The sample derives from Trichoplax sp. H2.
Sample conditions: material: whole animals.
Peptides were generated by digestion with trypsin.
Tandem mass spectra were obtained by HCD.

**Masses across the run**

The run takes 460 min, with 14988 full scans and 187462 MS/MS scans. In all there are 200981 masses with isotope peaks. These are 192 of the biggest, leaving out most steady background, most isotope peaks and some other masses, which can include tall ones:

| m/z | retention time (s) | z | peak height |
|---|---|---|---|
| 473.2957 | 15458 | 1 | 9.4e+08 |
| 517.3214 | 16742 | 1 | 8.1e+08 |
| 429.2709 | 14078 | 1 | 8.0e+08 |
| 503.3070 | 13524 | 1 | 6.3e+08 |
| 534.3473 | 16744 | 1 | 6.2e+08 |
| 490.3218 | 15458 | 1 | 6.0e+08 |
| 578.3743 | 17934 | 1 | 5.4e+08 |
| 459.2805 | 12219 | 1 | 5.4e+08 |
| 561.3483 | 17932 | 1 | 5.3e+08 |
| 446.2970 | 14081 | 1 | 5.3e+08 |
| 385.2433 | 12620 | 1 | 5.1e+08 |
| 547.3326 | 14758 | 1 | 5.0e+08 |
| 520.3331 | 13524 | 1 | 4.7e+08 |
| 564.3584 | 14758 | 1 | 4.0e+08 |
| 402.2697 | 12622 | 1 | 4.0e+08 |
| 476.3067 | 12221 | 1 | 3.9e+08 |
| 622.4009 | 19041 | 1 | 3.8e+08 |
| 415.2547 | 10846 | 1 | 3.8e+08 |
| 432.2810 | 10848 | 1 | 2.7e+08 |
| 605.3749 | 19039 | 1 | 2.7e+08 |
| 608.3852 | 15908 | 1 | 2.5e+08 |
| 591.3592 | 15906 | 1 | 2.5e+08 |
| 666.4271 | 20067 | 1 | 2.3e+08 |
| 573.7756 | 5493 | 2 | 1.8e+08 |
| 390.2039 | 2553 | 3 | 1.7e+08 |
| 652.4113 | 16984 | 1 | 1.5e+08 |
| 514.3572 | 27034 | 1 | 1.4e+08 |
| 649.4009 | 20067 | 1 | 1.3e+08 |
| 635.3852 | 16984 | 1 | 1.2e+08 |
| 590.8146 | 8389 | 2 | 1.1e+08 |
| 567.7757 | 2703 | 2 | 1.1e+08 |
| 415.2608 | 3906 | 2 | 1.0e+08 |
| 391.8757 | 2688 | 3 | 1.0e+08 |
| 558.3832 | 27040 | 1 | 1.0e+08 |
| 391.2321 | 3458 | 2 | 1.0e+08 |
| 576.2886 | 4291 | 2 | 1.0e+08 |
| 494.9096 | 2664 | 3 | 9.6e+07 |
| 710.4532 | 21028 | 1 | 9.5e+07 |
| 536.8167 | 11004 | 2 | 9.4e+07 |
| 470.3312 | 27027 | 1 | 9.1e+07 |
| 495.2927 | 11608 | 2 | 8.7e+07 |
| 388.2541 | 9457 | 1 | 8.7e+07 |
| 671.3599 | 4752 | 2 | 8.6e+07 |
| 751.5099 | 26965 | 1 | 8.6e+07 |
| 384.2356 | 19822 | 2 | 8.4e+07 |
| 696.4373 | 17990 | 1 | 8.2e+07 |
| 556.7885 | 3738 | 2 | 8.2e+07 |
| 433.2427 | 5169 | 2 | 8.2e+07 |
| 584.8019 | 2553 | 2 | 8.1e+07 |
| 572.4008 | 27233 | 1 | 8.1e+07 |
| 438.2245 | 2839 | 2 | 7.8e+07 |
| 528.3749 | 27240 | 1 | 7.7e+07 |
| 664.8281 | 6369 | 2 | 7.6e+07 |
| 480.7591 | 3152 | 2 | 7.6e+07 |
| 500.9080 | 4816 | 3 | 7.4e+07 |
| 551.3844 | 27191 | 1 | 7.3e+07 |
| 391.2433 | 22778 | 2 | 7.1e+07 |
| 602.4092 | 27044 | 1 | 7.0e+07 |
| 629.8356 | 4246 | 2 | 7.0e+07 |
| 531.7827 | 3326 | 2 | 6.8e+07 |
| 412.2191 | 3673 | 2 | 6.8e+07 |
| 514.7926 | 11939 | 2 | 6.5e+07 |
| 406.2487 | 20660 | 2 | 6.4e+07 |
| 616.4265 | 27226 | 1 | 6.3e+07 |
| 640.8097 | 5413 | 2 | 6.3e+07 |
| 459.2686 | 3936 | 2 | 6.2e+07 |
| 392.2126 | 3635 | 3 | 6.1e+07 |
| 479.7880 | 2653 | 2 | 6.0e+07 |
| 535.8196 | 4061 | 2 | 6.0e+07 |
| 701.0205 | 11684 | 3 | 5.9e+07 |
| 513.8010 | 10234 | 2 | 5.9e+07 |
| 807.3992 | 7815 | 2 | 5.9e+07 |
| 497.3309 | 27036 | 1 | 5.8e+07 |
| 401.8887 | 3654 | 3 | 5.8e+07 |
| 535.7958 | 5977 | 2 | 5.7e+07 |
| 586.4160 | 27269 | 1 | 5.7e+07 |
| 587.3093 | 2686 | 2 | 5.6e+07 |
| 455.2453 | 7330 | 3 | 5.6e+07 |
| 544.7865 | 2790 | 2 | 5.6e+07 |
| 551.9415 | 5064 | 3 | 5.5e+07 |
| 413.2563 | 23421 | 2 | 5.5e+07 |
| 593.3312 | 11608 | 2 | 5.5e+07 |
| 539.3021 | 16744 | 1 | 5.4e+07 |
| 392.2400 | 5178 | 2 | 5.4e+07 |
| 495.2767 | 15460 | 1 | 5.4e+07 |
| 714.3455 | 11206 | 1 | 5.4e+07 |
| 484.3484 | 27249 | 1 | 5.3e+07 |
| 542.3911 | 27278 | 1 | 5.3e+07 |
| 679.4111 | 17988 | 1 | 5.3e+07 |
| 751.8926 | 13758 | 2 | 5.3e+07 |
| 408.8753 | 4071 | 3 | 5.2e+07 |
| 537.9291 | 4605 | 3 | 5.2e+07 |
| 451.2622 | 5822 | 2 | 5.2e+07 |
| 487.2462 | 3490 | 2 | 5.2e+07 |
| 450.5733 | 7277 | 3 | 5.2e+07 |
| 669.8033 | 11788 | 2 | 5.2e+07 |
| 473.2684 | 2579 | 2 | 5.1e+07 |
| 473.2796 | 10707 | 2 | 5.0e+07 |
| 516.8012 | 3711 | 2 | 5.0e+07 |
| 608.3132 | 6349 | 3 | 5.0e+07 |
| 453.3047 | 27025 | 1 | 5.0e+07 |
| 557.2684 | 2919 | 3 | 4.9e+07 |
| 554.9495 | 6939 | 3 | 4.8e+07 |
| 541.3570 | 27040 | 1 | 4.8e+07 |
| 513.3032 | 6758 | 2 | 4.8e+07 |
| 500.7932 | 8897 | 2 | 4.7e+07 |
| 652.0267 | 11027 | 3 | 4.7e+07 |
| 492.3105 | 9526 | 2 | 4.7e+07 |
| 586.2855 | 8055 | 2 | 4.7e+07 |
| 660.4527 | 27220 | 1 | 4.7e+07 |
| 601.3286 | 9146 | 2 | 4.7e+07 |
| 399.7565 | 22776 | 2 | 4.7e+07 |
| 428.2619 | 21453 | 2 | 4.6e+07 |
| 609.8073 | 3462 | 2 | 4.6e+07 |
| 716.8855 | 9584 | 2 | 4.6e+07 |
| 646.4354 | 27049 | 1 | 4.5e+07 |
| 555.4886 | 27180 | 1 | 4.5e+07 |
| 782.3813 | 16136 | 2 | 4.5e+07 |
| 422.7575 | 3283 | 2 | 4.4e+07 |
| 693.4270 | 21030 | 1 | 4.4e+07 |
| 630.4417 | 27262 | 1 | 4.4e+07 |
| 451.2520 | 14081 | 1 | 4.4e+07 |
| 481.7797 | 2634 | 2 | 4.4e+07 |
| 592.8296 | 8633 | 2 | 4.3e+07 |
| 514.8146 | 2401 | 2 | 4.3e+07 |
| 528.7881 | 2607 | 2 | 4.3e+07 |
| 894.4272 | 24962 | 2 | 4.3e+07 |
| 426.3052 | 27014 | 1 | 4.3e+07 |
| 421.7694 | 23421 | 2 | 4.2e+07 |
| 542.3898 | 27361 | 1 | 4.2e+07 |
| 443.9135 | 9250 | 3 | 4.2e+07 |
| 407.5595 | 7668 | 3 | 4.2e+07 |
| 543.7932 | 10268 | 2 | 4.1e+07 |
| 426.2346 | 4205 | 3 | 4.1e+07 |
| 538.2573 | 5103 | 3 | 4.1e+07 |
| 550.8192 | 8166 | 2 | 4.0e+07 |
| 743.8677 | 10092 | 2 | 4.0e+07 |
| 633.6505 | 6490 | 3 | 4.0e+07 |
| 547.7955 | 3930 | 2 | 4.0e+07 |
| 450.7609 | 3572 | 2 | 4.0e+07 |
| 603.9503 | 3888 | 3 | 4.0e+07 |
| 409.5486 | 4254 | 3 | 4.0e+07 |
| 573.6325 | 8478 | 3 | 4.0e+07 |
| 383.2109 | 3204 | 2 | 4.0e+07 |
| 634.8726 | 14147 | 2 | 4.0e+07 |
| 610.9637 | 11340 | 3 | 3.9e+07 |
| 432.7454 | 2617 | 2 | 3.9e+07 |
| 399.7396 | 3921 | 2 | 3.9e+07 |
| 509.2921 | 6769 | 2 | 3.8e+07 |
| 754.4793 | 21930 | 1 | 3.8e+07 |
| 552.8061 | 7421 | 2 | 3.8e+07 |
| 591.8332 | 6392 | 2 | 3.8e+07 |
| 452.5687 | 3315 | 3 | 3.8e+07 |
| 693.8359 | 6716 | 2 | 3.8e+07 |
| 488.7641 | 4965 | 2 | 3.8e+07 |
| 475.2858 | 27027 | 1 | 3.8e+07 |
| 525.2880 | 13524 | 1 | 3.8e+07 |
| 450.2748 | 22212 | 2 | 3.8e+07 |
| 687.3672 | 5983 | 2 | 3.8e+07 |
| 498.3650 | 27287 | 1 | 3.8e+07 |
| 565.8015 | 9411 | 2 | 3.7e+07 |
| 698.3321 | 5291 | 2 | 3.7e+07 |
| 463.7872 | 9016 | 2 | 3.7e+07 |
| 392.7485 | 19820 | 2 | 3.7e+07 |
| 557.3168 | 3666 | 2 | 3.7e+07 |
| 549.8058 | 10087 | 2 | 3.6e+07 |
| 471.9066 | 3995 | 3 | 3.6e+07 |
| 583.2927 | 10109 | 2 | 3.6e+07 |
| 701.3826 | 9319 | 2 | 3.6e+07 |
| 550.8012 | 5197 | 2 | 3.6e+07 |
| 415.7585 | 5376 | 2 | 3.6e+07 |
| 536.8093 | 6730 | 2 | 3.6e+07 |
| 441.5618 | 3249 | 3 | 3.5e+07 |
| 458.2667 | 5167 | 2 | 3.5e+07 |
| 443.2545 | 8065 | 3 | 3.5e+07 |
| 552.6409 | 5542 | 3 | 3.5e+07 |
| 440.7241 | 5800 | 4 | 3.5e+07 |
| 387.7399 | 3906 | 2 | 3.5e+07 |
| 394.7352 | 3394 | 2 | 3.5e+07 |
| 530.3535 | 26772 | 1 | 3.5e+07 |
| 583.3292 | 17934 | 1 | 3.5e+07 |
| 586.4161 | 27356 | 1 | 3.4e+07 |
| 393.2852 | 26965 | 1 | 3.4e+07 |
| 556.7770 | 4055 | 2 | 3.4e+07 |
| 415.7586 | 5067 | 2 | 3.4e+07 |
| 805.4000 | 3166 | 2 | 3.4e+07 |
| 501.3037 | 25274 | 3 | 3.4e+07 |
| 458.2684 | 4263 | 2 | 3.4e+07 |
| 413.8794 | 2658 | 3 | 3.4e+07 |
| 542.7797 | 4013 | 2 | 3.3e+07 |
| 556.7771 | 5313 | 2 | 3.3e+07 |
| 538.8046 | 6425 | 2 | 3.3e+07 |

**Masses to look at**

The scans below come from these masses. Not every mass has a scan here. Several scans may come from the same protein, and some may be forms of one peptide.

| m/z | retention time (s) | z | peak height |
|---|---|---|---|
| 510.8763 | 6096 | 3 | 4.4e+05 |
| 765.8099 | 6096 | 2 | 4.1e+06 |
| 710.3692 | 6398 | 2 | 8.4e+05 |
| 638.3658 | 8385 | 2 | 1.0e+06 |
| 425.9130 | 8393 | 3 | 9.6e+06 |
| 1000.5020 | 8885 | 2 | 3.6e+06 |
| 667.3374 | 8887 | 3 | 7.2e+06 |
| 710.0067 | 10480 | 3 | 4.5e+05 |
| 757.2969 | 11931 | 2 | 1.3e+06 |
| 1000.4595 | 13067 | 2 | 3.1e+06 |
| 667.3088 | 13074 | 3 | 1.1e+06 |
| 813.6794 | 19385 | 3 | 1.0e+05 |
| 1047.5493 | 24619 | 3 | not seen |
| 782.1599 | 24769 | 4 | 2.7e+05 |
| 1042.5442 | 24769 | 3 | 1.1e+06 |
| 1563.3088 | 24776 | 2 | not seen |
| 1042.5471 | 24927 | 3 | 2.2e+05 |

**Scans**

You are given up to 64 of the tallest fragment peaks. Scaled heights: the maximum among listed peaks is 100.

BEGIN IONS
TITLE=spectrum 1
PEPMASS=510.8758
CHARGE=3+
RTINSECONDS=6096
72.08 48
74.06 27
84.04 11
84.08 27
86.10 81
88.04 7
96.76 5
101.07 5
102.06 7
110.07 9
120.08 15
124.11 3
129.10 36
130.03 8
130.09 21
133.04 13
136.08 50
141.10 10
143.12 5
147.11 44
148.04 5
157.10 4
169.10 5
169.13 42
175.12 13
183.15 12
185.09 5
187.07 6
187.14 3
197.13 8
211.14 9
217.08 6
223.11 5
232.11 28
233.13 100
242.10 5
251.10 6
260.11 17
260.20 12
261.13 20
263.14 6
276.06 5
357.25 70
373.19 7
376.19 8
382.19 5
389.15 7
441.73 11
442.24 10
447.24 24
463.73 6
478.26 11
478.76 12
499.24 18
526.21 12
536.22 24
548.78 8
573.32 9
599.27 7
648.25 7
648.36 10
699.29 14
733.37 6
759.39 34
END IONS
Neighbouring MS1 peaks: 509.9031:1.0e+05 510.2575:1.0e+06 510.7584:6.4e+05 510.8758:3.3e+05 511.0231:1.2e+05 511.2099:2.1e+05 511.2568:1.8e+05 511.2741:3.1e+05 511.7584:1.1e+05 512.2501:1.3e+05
Peaks accounted for:
72.08,V immonium
86.10,L/I immonium
88.04,D immonium
133.04,a1
136.08,Y immonium
175.12,y1
232.11,a2
242.10,b2-H2O
260.11,b2
373.19,b3
376.19,y3
389.15,internal-IC(cam)D
536.22,y4
648.25,b5
699.29,y5
Potential peptides:
1) C(cam)VIC(cam)DPSYC(cam)SNR (confidence 99%)

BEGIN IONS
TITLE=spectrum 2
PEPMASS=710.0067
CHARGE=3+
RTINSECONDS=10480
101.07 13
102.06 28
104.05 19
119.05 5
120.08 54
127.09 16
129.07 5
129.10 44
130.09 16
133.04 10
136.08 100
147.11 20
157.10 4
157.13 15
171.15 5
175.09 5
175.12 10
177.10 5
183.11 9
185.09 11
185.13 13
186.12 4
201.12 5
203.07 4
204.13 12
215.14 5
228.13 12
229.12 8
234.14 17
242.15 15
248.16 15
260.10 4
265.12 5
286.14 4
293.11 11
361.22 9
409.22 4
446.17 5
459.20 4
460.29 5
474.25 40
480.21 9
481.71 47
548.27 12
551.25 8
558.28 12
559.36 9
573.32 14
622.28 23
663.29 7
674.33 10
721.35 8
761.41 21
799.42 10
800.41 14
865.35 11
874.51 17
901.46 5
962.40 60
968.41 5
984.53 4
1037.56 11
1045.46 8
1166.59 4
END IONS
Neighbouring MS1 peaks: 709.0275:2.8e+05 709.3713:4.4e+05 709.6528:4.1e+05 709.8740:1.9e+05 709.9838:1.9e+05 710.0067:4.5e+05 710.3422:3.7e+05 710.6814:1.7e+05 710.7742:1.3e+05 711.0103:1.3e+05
Peaks accounted for:
101.07,Q immonium
102.06,E immonium
120.08,F immonium
129.10,y1-H2O
130.09,y1-NH3
136.08,Y immonium
147.11,y1
157.10,internal-PS-CO
157.13,internal-IA-CO
185.09,internal-PS
185.13,internal-IA
186.12,b3-H2O 2+
201.12,internal-DI-CO
203.07,internal-SD
229.12,internal-DI
234.14,y2
265.12,internal-YE-CO
293.11,internal-YE
460.29,b4
481.71,y9 2+
548.27,y5
559.36,b5
663.29,y6
761.41,b7
865.35,y8
874.51,b8
962.40,y9
1037.56,b9
1166.59,b10
Potential peptides:
1) KFIAVSDIYEPSDDGQESK (confidence 99%)
Probable co-eluting peptide: GAVC(cam)GIDLGTTNSC(cam)VAAM(ox)EGK (3+, m/z 709.65): b2 129.07, y2 204.13, b3 228.13, y4 480.21, y5 551.25, y6 622.28, y7 721.35, y9 968.41

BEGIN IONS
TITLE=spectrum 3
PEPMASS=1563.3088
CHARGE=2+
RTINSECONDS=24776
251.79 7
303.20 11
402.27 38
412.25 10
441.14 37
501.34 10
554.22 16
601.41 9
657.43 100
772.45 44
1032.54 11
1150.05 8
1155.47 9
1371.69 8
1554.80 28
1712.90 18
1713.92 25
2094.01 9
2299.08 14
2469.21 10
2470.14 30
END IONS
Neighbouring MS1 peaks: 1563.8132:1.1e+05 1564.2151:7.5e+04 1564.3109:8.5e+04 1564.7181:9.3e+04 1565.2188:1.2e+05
Peaks accounted for:
303.20,y3
402.27,y4
501.34,y5
657.43,y7
772.45,y8
1032.54,y10
1554.80,precursor-NH3 2+
1712.90,y16
Potential peptides:
1) LSAIYGGTYMLDKPIEELVMEN(deam)GVVVGVK (confidence 90%)

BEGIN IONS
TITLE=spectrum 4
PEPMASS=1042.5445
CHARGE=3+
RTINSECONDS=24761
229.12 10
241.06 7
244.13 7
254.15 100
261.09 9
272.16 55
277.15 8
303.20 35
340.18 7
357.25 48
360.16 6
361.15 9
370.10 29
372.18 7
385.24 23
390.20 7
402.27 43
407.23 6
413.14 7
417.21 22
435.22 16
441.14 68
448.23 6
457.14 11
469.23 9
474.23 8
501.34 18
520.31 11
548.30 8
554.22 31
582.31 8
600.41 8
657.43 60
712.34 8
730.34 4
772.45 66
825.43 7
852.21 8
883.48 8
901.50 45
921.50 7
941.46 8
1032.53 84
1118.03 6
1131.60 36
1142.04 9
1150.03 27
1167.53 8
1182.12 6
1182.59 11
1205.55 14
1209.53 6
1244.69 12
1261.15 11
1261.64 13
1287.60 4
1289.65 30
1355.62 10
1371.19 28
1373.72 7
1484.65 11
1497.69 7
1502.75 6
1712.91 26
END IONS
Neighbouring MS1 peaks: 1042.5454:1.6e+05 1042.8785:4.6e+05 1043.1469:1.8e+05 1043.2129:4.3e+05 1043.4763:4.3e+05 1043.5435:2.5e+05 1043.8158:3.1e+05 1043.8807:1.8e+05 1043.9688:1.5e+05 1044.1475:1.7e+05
Same neutral mass as scan 3, in a different charge state and at about the same time. The peaks in common include that scan's y3, y4, y5, y7, y8, y10 and y16.
Peaks accounted for:
229.12,internal-LD
244.13,internal-DK
254.15,b3-H2O
261.09,internal-ME
272.16,b3
277.15,internal-IY
303.20,y3
340.18,internal-PIE
357.25,a4
360.16,internal-MLD
372.18,internal-IEE
385.24,b4
402.27,y4
435.22,internal-SAIY
469.23,internal-PIEE
501.34,y5
520.31,a5
548.30,b5
582.31,internal-PIEEL
600.41,y6
657.43,y7
772.45,y8
883.48,y9-H2O
901.50,y9
941.46,b17 2+
1032.53,y10
1131.60,y11
1182.12,y21 2+
1244.69,y12
1261.15,y23 2+
1289.65,y24 2+
1371.19,y25 2+
1373.72,y13
1712.91,y16
Potential peptides:
1) LSAIYGGTYMLDKPIEELVMEN(deam)GVVVGVK (confidence 99%)

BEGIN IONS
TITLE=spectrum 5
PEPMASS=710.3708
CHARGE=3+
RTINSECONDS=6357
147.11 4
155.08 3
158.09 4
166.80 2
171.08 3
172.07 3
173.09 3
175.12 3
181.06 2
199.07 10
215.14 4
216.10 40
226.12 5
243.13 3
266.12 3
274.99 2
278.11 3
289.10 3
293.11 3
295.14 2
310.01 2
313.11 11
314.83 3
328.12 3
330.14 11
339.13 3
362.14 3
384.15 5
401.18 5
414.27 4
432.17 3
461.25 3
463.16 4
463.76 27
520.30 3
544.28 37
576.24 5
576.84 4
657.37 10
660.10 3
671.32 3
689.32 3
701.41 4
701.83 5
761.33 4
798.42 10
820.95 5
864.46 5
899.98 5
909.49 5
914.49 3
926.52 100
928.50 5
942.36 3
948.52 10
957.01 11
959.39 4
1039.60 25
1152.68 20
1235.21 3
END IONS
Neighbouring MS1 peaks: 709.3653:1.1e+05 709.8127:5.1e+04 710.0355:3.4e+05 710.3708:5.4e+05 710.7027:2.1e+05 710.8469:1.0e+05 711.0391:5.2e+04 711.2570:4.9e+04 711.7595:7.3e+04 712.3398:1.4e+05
Peaks accounted for:
147.11,y1
199.07,b2-NH3
216.10,b2
226.12,internal-PQ
289.10,internal-C(cam)Q
313.11,b3-NH3
330.14,b3
384.15,b4-NH3
401.18,b4
463.16,internal-SSC(cam)Q
463.76,y8 2+
520.30,y9 2+
576.84,y10 2+
701.41,y6
820.95,y14 2+
864.46,y15 2+
899.98,y16 2+
909.49,y8-NH3
926.52,y8
957.01,y17 2+
959.39,b9-NH3
1039.60,y9
1152.68,y10
Potential peptides:
1) TNNASSC(cam)QIIIPQNQVGRK via the M+1 peak (confidence 99%)

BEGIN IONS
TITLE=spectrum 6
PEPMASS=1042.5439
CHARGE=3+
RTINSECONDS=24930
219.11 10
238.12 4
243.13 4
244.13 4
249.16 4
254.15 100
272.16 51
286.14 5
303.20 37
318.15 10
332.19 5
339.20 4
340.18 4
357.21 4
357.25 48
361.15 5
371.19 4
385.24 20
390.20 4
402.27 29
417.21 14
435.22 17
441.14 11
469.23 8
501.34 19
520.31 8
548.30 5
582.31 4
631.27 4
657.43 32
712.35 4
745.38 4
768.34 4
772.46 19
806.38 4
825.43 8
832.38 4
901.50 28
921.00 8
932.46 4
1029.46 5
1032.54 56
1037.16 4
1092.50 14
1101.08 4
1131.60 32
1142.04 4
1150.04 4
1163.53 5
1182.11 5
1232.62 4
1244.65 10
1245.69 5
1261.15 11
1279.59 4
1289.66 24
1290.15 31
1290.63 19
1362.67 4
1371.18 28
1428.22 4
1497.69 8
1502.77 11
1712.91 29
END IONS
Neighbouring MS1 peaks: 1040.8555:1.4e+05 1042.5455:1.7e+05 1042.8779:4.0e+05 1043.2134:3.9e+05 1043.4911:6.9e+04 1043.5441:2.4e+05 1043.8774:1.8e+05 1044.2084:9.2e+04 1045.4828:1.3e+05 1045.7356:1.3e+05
Same precursor as scan 4, but 3 min later. Recurring here: that scan's y9, y10, y11, y16, y21 2+, y23 2+, y24 2+ and y25 2+.
Peaks accounted for:
243.13,internal-IE
244.13,internal-DK
254.15,b3-H2O
272.16,b3
303.20,y3
340.18,internal-PIE
357.21,internal-LDK
357.25,a4
371.19,internal-N(deam)GVV
385.24,b4
402.27,y4
435.22,internal-SAIY
469.23,internal-PIEE
501.34,y5
520.31,a5
548.30,b5
582.31,internal-PIEEL
657.43,y7
745.38,b8-H2O
772.46,y8
901.50,y9
921.00,y17 2+
932.46,b17-H2O 2+
1032.54,y10
1131.60,y11
1182.11,y21 2+
1232.62,y22 2+
1261.15,y23 2+
1289.66,y24 2+
1362.67,b25 2+
1371.18,y25 2+
1502.77,y14
1712.91,y16
Potential peptides:
1) LSAIYGGTYMLDKPIEELVMEN(deam)GVVVGVK (confidence 99%)

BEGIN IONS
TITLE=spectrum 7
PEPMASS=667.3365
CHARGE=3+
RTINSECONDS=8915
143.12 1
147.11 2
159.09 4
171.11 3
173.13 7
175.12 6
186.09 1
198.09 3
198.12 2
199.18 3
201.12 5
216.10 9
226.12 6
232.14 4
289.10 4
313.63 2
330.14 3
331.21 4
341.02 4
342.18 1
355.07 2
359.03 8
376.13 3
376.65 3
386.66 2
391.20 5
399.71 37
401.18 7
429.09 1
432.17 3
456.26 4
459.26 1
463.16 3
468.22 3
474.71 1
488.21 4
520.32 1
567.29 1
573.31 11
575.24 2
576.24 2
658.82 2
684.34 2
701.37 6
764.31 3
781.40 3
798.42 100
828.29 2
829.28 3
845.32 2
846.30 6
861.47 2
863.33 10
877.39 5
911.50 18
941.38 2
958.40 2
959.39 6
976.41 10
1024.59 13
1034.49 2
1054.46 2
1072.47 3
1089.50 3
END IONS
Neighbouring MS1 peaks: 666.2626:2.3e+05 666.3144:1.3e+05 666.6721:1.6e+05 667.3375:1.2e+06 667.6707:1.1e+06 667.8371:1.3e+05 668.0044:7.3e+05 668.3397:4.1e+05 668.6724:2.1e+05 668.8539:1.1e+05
Peaks accounted for:
175.12,y1
186.09,internal-NA
198.09,b2-H2O
198.12,internal-PQ-CO
216.10,b2
226.12,internal-PQ
232.14,y2
289.10,internal-C(cam)Q
330.14,b3
331.21,y3
342.18,internal-NQV
376.13,internal-SC(cam)Q
391.20,y7-NH3 2+
399.71,y7 2+
401.18,b4
456.26,y8 2+
459.26,y4
463.16,internal-SSC(cam)Q
468.22,internal-PQNQ
488.21,b5
567.29,internal-PQNQV
573.31,y5
575.24,b6
684.34,y6-NH3
701.37,y6
781.40,y7-NH3
798.42,y7
845.32,b8-H2O
846.30,b8-NH3
863.33,b8
911.50,y8
958.40,b9-H2O
959.39,b9-NH3
976.41,b9
1024.59,y9
1072.47,b10-NH3
1089.50,b10
Potential peptides:
1) TNNASSC(cam)QIIIPQNQVGR (confidence 99%)

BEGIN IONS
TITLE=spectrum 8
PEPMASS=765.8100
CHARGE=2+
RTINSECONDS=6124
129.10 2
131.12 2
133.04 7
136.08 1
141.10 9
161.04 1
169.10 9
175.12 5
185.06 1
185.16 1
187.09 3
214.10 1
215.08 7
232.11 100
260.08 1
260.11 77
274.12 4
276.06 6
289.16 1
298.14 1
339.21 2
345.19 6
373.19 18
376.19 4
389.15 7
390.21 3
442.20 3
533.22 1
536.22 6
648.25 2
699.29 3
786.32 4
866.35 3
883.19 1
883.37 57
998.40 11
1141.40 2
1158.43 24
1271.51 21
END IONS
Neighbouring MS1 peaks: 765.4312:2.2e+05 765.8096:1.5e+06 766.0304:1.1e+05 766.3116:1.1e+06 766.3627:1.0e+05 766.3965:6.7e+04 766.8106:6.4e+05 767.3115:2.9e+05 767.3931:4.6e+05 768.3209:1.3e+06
The same neutral mass as scan 1, in a different charge state and at about the same time. Shared peaks include that scan's b2, b3, b5, y1, y3, y4 and y5.
Peaks accounted for:
133.04,a1
136.08,Y immonium
175.12,y1
232.11,a2
260.11,b2
274.12,internal-IC(cam)
276.06,internal-C(cam)D
289.16,y2
345.19,a3
373.19,b3
376.19,y3
389.15,internal-IC(cam)D
442.20,y7 2+
533.22,b4
536.22,y4
648.25,b5
699.29,y5
786.32,y6
866.35,y7-NH3
883.37,y7
998.40,y8
1141.40,y9-NH3
1158.43,y9
1271.51,y10
Potential peptides:
1) C(cam)VIC(cam)DPSYC(cam)SNR (confidence 99%)

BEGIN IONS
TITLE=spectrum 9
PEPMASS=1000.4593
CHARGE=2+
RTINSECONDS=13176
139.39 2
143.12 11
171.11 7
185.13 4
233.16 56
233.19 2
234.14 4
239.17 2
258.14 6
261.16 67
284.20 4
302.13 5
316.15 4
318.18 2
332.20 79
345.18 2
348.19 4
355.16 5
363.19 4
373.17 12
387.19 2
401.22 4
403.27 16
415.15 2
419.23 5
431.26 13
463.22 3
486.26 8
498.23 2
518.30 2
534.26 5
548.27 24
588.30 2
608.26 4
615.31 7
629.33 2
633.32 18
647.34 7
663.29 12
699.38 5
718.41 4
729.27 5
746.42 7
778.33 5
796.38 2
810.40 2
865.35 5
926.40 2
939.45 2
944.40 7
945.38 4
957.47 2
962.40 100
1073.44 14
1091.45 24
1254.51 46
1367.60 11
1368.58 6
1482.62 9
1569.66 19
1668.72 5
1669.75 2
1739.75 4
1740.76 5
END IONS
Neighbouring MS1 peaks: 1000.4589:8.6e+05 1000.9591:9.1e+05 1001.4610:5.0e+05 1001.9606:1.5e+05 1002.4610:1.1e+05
Compared with scan 2, the neutral mass is about 128.09 Da lighter. Recurring here: scan 2's y2, y5, y6, y8 and y9. Shifted by that mass: that scan's b4 to 332.20 (b3 here), b5 to 431.26 (b4 here), b7 to 633.32 (b6 here).
Peaks accounted for:
143.12,internal-AV-CO
171.11,internal-AV
185.13,internal-IA
233.16,a2
234.14,y2
258.14,internal-AVS
261.16,b2
284.20,internal-IAV
302.13,internal-VSD
316.15,internal-SDI
332.20,b3
345.18,y3-H2O
363.19,y3
373.17,internal-AVSD
403.27,a4
415.15,internal-PSDD
431.26,b4
518.30,b5
548.27,y5
615.31,b6-H2O
633.32,b6
663.29,y6
865.35,y8
944.40,y9-H2O
945.38,y9-NH3
962.40,y9
1073.44,y10-H2O
1091.45,y10
1254.51,y11
1367.60,y12
1482.62,y13
1569.66,y14
1668.72,y15
1739.75,y16
1740.76,y16 isotope
Potential peptides:
1) FIAVSDIYEPSDDGQESK (confidence 99%)

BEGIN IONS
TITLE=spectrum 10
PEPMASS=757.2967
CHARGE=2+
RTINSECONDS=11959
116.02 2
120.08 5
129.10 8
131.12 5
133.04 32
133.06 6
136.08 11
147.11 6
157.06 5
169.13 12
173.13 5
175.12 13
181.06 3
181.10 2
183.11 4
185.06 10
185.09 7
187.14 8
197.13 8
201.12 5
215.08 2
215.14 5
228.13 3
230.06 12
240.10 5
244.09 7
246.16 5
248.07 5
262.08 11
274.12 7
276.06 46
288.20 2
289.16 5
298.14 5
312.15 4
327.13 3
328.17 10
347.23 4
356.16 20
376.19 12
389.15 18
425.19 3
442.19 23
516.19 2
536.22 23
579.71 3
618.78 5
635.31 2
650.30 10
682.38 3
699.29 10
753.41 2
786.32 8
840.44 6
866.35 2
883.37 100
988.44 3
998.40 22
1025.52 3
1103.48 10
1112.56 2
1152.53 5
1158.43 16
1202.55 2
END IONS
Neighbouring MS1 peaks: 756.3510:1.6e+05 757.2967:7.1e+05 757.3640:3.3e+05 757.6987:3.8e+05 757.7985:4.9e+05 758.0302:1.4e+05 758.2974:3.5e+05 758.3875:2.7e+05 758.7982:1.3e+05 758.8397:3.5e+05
Relative to scan 8, this peptide measures about 17.03 Da lighter. Recurring here: scan 8's y3, y4, y5, y6, y7, y7 2+, y8 and y9. Shifted by that mass: that scan's b3 to 356.16, b4 to 516.19.
Peaks accounted for:
116.02,a1
133.04,C(cam) immonium
136.08,Y immonium
175.12,y1
185.09,internal-PS
215.08,a2
230.06,internal-C(cam)S-H2O
248.07,internal-C(cam)S
274.12,internal-IC(cam)
276.06,internal-C(cam)D
289.16,y2
328.17,a3
356.16,b3
376.19,y3
389.15,internal-IC(cam)D
442.19,y7 2+
516.19,b4
536.22,y4
579.71,y9 2+
699.29,y5
786.32,y6
866.35,y7-NH3
883.37,y7
998.40,y8
1158.43,y9
Potential peptides:
1) C(pyrocam)VIC(cam)DPSYC(cam)SNR (confidence 70%)

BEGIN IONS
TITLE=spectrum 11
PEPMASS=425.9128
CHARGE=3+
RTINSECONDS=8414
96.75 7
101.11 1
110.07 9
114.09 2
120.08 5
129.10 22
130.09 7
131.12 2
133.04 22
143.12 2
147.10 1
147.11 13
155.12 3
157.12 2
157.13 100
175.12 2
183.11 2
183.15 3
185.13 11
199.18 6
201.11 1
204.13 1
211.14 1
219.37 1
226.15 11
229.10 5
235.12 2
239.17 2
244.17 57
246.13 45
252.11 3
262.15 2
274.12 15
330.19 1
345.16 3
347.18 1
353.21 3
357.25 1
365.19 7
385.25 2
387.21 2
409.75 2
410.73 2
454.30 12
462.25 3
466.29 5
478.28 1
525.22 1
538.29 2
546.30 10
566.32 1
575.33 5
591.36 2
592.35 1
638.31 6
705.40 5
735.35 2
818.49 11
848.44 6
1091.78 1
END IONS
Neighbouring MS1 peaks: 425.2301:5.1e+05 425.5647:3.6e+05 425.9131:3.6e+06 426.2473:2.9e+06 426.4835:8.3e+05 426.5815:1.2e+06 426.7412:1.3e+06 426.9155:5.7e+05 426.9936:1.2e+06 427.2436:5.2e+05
Peaks accounted for:
101.11,K immonium
110.07,H immonium
129.10,y1-H2O
130.09,y1-NH3
133.04,C(cam) immonium
147.11,y1
157.13,a2
183.15,internal-PI-CO
185.13,b2
211.14,internal-PI
226.15,y2-H2O
235.12,internal-HP
244.17,y2
246.13,internal-IC(cam)-CO
252.11,internal-NH
274.12,internal-IC(cam)
345.16,b3
353.21,y6 2+
357.25,y3
365.19,internal-LNH
387.21,internal-IC(cam)L
409.75,y7 2+
454.30,y4
462.25,internal-LNHP
466.29,y8 2+
546.30,y9 2+
591.36,y5
705.40,y6
818.49,y7
Potential peptides:
1) AIC(cam)LLNHPIPK (confidence 99%)

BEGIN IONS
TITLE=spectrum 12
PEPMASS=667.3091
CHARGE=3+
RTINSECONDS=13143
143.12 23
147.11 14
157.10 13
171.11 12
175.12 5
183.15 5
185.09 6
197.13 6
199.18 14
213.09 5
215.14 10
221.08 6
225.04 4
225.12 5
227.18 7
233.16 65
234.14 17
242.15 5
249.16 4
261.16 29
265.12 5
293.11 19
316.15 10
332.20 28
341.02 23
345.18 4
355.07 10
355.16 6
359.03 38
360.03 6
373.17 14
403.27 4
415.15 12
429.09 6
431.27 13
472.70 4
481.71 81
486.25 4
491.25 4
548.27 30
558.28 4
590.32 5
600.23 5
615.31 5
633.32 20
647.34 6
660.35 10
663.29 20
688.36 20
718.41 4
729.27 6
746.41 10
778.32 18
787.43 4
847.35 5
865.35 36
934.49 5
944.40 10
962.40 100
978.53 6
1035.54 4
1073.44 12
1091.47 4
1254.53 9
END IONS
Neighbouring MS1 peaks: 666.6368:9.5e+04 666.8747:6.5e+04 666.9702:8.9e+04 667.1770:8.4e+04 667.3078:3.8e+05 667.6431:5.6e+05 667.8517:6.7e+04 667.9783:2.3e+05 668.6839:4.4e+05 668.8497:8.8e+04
The same neutral mass as scan 9, in a different charge state. Recurring here: that scan's b3, b4, b6, y2, y5, y6, y8 and y9.
Peaks accounted for:
143.12,internal-AV-CO
147.11,y1
157.10,internal-PS-CO
171.11,internal-AV
185.09,internal-PS
233.16,a2
234.14,y2
261.16,b2
265.12,internal-YE-CO
293.11,internal-YE
316.15,internal-SDI
332.20,b3
345.18,y3-H2O
373.17,internal-AVSD
403.27,a4
415.15,internal-PSDD
431.27,b4
472.70,y9-H2O 2+
481.71,y9 2+
491.25,y4
548.27,y5
600.23,internal-PSDDGQ
615.31,b6-H2O
633.32,b6
663.29,y6
718.41,a7
746.41,b7
778.32,y7
865.35,y8
944.40,y9-H2O
962.40,y9
1073.44,y10-H2O
Potential peptides:
1) FIAVSDIYEPSDDGQESK (confidence 99%)

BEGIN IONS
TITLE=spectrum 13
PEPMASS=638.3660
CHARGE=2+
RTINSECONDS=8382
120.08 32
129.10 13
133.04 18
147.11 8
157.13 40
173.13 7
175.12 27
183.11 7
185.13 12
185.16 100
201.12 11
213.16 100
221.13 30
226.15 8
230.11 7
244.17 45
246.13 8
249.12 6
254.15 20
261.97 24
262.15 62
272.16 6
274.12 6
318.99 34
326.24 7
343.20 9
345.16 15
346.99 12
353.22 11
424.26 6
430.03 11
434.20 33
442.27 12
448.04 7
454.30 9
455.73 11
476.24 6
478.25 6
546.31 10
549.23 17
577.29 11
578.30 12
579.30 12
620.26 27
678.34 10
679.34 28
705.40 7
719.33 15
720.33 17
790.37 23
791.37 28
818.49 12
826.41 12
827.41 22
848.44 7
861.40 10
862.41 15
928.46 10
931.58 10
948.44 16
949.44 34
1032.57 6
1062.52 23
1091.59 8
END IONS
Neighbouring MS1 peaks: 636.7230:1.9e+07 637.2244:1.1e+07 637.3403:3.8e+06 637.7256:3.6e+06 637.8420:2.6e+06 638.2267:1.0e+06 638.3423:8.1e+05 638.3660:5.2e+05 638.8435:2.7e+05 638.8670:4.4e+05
The same neutral mass as scan 11, at another charge. The peaks in common include that scan's b2, b3, y1, y2, y4, y6, y7 and y9 2+.
Peaks accounted for:
129.10,y1-H2O
133.04,C(cam) immonium
147.11,y1
157.13,a2
185.13,b2
226.15,y2-H2O
244.17,y2
345.16,b3
454.30,y4
546.31,y9 2+
705.40,y6
818.49,y7
931.58,y8
1032.57,b9
Potential peptides:
1) AIC(cam)LLNHPIPK (confidence 99%)

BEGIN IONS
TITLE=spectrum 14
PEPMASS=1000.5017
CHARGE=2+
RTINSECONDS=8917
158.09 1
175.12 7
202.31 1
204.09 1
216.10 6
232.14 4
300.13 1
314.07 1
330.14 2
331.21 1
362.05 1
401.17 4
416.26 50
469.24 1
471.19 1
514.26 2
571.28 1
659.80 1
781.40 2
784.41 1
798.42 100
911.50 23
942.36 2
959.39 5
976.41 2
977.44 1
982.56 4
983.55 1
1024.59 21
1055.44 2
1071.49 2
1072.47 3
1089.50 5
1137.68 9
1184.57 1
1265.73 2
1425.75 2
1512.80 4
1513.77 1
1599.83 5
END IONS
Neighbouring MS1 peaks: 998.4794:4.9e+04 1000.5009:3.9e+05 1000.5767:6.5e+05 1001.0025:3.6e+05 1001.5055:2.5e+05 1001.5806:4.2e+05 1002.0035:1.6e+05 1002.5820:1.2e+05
Same neutral mass as scan 7, in a different charge state and at about the same time. Shared peaks include that scan's b9, b10, y1, y2, y3, y7, y8 and y9.
Peaks accounted for:
158.09,y1-NH3
175.12,y1
216.10,b2
232.14,y2
300.13,internal-NNA
330.14,b3
331.21,y3
401.17,b4
471.19,b5-NH3
781.40,y7-NH3
798.42,y7
911.50,y8
959.39,b9-NH3
976.41,b9
1024.59,y9
1071.49,b10-H2O
1072.47,b10-NH3
1089.50,b10
1137.68,y10
1184.57,b11-H2O
1265.73,y11
1425.75,y12
1512.80,y13
1599.83,y14
Potential peptides:
1) TNNASSC(cam)QIIIPQNQVGR (confidence 99%)

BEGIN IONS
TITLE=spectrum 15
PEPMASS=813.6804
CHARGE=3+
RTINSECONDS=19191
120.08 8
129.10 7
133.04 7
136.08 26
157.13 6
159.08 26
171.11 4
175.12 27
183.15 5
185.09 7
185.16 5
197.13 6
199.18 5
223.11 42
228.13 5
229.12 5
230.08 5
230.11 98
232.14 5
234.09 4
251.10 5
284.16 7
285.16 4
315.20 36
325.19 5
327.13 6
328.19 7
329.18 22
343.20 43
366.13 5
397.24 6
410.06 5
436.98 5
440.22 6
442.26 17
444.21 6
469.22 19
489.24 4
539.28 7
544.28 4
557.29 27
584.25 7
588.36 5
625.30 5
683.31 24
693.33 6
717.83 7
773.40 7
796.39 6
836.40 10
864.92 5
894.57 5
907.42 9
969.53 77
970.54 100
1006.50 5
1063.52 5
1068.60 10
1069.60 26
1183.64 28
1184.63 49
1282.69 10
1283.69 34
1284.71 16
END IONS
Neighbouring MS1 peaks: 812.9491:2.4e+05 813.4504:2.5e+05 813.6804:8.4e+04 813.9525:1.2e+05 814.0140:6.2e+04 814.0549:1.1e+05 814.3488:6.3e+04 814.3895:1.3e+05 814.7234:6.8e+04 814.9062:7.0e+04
Peaks accounted for:
120.08,F immonium
133.04,C(cam) immonium
136.08,Y immonium
175.12,y1
223.11,a2
251.10,b2
366.13,b3
469.22,y3
584.25,y4
683.31,y5
796.39,y6
Potential peptides:
1) SYDATTHFETTC(cam)NDIVDMYR (confidence 90%)
Probable co-eluting peptide: TGAIVDVPVGEELLGR (2+, m/z 812.95): b2 159.08, b3 230.11, y2 232.14, b4 343.20, b5 442.26, b6 557.29, y10 1068.60, y11 1183.64, y12 1282.69

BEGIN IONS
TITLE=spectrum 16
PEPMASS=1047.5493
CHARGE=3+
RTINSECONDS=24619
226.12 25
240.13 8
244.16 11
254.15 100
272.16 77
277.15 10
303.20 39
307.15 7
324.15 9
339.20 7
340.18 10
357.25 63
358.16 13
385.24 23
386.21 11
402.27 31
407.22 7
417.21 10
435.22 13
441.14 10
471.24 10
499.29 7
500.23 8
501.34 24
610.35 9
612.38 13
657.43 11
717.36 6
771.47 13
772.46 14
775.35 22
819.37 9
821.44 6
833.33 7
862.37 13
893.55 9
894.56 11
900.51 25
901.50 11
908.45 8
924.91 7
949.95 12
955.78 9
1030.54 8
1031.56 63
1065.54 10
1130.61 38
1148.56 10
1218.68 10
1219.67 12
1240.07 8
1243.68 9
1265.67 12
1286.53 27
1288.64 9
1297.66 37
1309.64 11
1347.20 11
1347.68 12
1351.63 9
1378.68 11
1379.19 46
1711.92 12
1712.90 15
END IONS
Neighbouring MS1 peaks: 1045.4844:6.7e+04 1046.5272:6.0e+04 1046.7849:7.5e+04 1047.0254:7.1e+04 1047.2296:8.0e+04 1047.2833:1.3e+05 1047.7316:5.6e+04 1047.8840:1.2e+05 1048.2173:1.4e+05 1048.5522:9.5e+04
Against scan 4, the neutral mass is about 15.01 Da heavier. The peaks in common include that scan's b3, b4, y3, y4, y5 and y7. Shifted by that mass, divided by the ion's charge: scan 4's y25 2+ to 1378.68.
Peaks accounted for:
244.16,a3
254.15,b3-H2O
272.16,b3
277.15,internal-IY
303.20,y3
340.18,internal-PIE
357.25,a4
385.24,b4
402.27,y4
435.22,internal-SAIY
471.24,internal-EELV
501.34,y5
657.43,y7
771.47,y8
900.51,y9
908.45,b9-H2O
1031.56,y10
1130.61,y11
1243.68,y12
1288.64,y24-NH3 2+
1378.68,y25 2+
1711.92,y16
Potential peptides:
1) LSAIYGGTYM(ox)LDKPIEELVMENGVVVGVK (confidence 90%)

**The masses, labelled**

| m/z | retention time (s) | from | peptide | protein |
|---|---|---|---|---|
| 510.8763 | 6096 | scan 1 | C(cam)VIC(cam)DPSYC(cam)SNR | Rab GDP dissociation inhibitor (B3RUT3) |
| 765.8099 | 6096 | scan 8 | C(cam)VIC(cam)DPSYC(cam)SNR | Rab GDP dissociation inhibitor (B3RUT3) |
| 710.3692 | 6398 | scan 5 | TNNASSC(cam)QIIIPQNQVGRK via the M+1 peak | Rab GDP dissociation inhibitor (B3RUT3) |
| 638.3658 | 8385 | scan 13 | AIC(cam)LLNHPIPK | Rab GDP dissociation inhibitor (B3RUT3) |
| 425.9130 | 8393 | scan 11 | AIC(cam)LLNHPIPK | Rab GDP dissociation inhibitor (B3RUT3) |
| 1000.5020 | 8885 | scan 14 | TNNASSC(cam)QIIIPQNQVGR | Rab GDP dissociation inhibitor (B3RUT3) |
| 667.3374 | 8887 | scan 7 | TNNASSC(cam)QIIIPQNQVGR | Rab GDP dissociation inhibitor (B3RUT3) |
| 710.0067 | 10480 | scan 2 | KFIAVSDIYEPSDDGQESK | Rab GDP dissociation inhibitor (B3RUT3) |
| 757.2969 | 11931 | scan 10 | C(pyrocam)VIC(cam)DPSYC(cam)SNR (uncertain) | Rab GDP dissociation inhibitor (B3RUT3), if the peptide is right |
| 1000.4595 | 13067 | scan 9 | FIAVSDIYEPSDDGQESK | Rab GDP dissociation inhibitor (B3RUT3) |
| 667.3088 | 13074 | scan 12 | FIAVSDIYEPSDDGQESK | Rab GDP dissociation inhibitor (B3RUT3) |
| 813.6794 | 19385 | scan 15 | SYDATTHFETTC(cam)NDIVDMYR | Rab GDP dissociation inhibitor (B3RUT3) |
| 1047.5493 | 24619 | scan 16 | LSAIYGGTYM(ox)LDKPIEELVMENGVVVGVK | Rab GDP dissociation inhibitor (B3RUT3) |
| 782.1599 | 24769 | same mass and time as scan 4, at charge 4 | LSAIYGGTYMLDKPIEELVMEN(deam)GVVVGVK | Rab GDP dissociation inhibitor (B3RUT3) |
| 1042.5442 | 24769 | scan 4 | LSAIYGGTYMLDKPIEELVMEN(deam)GVVVGVK | Rab GDP dissociation inhibitor (B3RUT3) |
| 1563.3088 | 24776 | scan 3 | LSAIYGGTYMLDKPIEELVMEN(deam)GVVVGVK | Rab GDP dissociation inhibitor (B3RUT3) |
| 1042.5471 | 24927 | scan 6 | LSAIYGGTYMLDKPIEELVMEN(deam)GVVVGVK | Rab GDP dissociation inhibitor (B3RUT3) |

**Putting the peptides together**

- Scans 1, 2, 3, 4, 5, 6, 7, 8, 9, 11, 12, 13, 14, 15 and 16: 8 peptides of Rab GDP dissociation inhibitor (TRIADDRAFT_35792, B3RUT3, Trichoplax adhaerens). These scans cover residues 240-268, 278-289, 299-328, 378-396 and 402-421 of its 442 residues. Scan 10 may belong here too.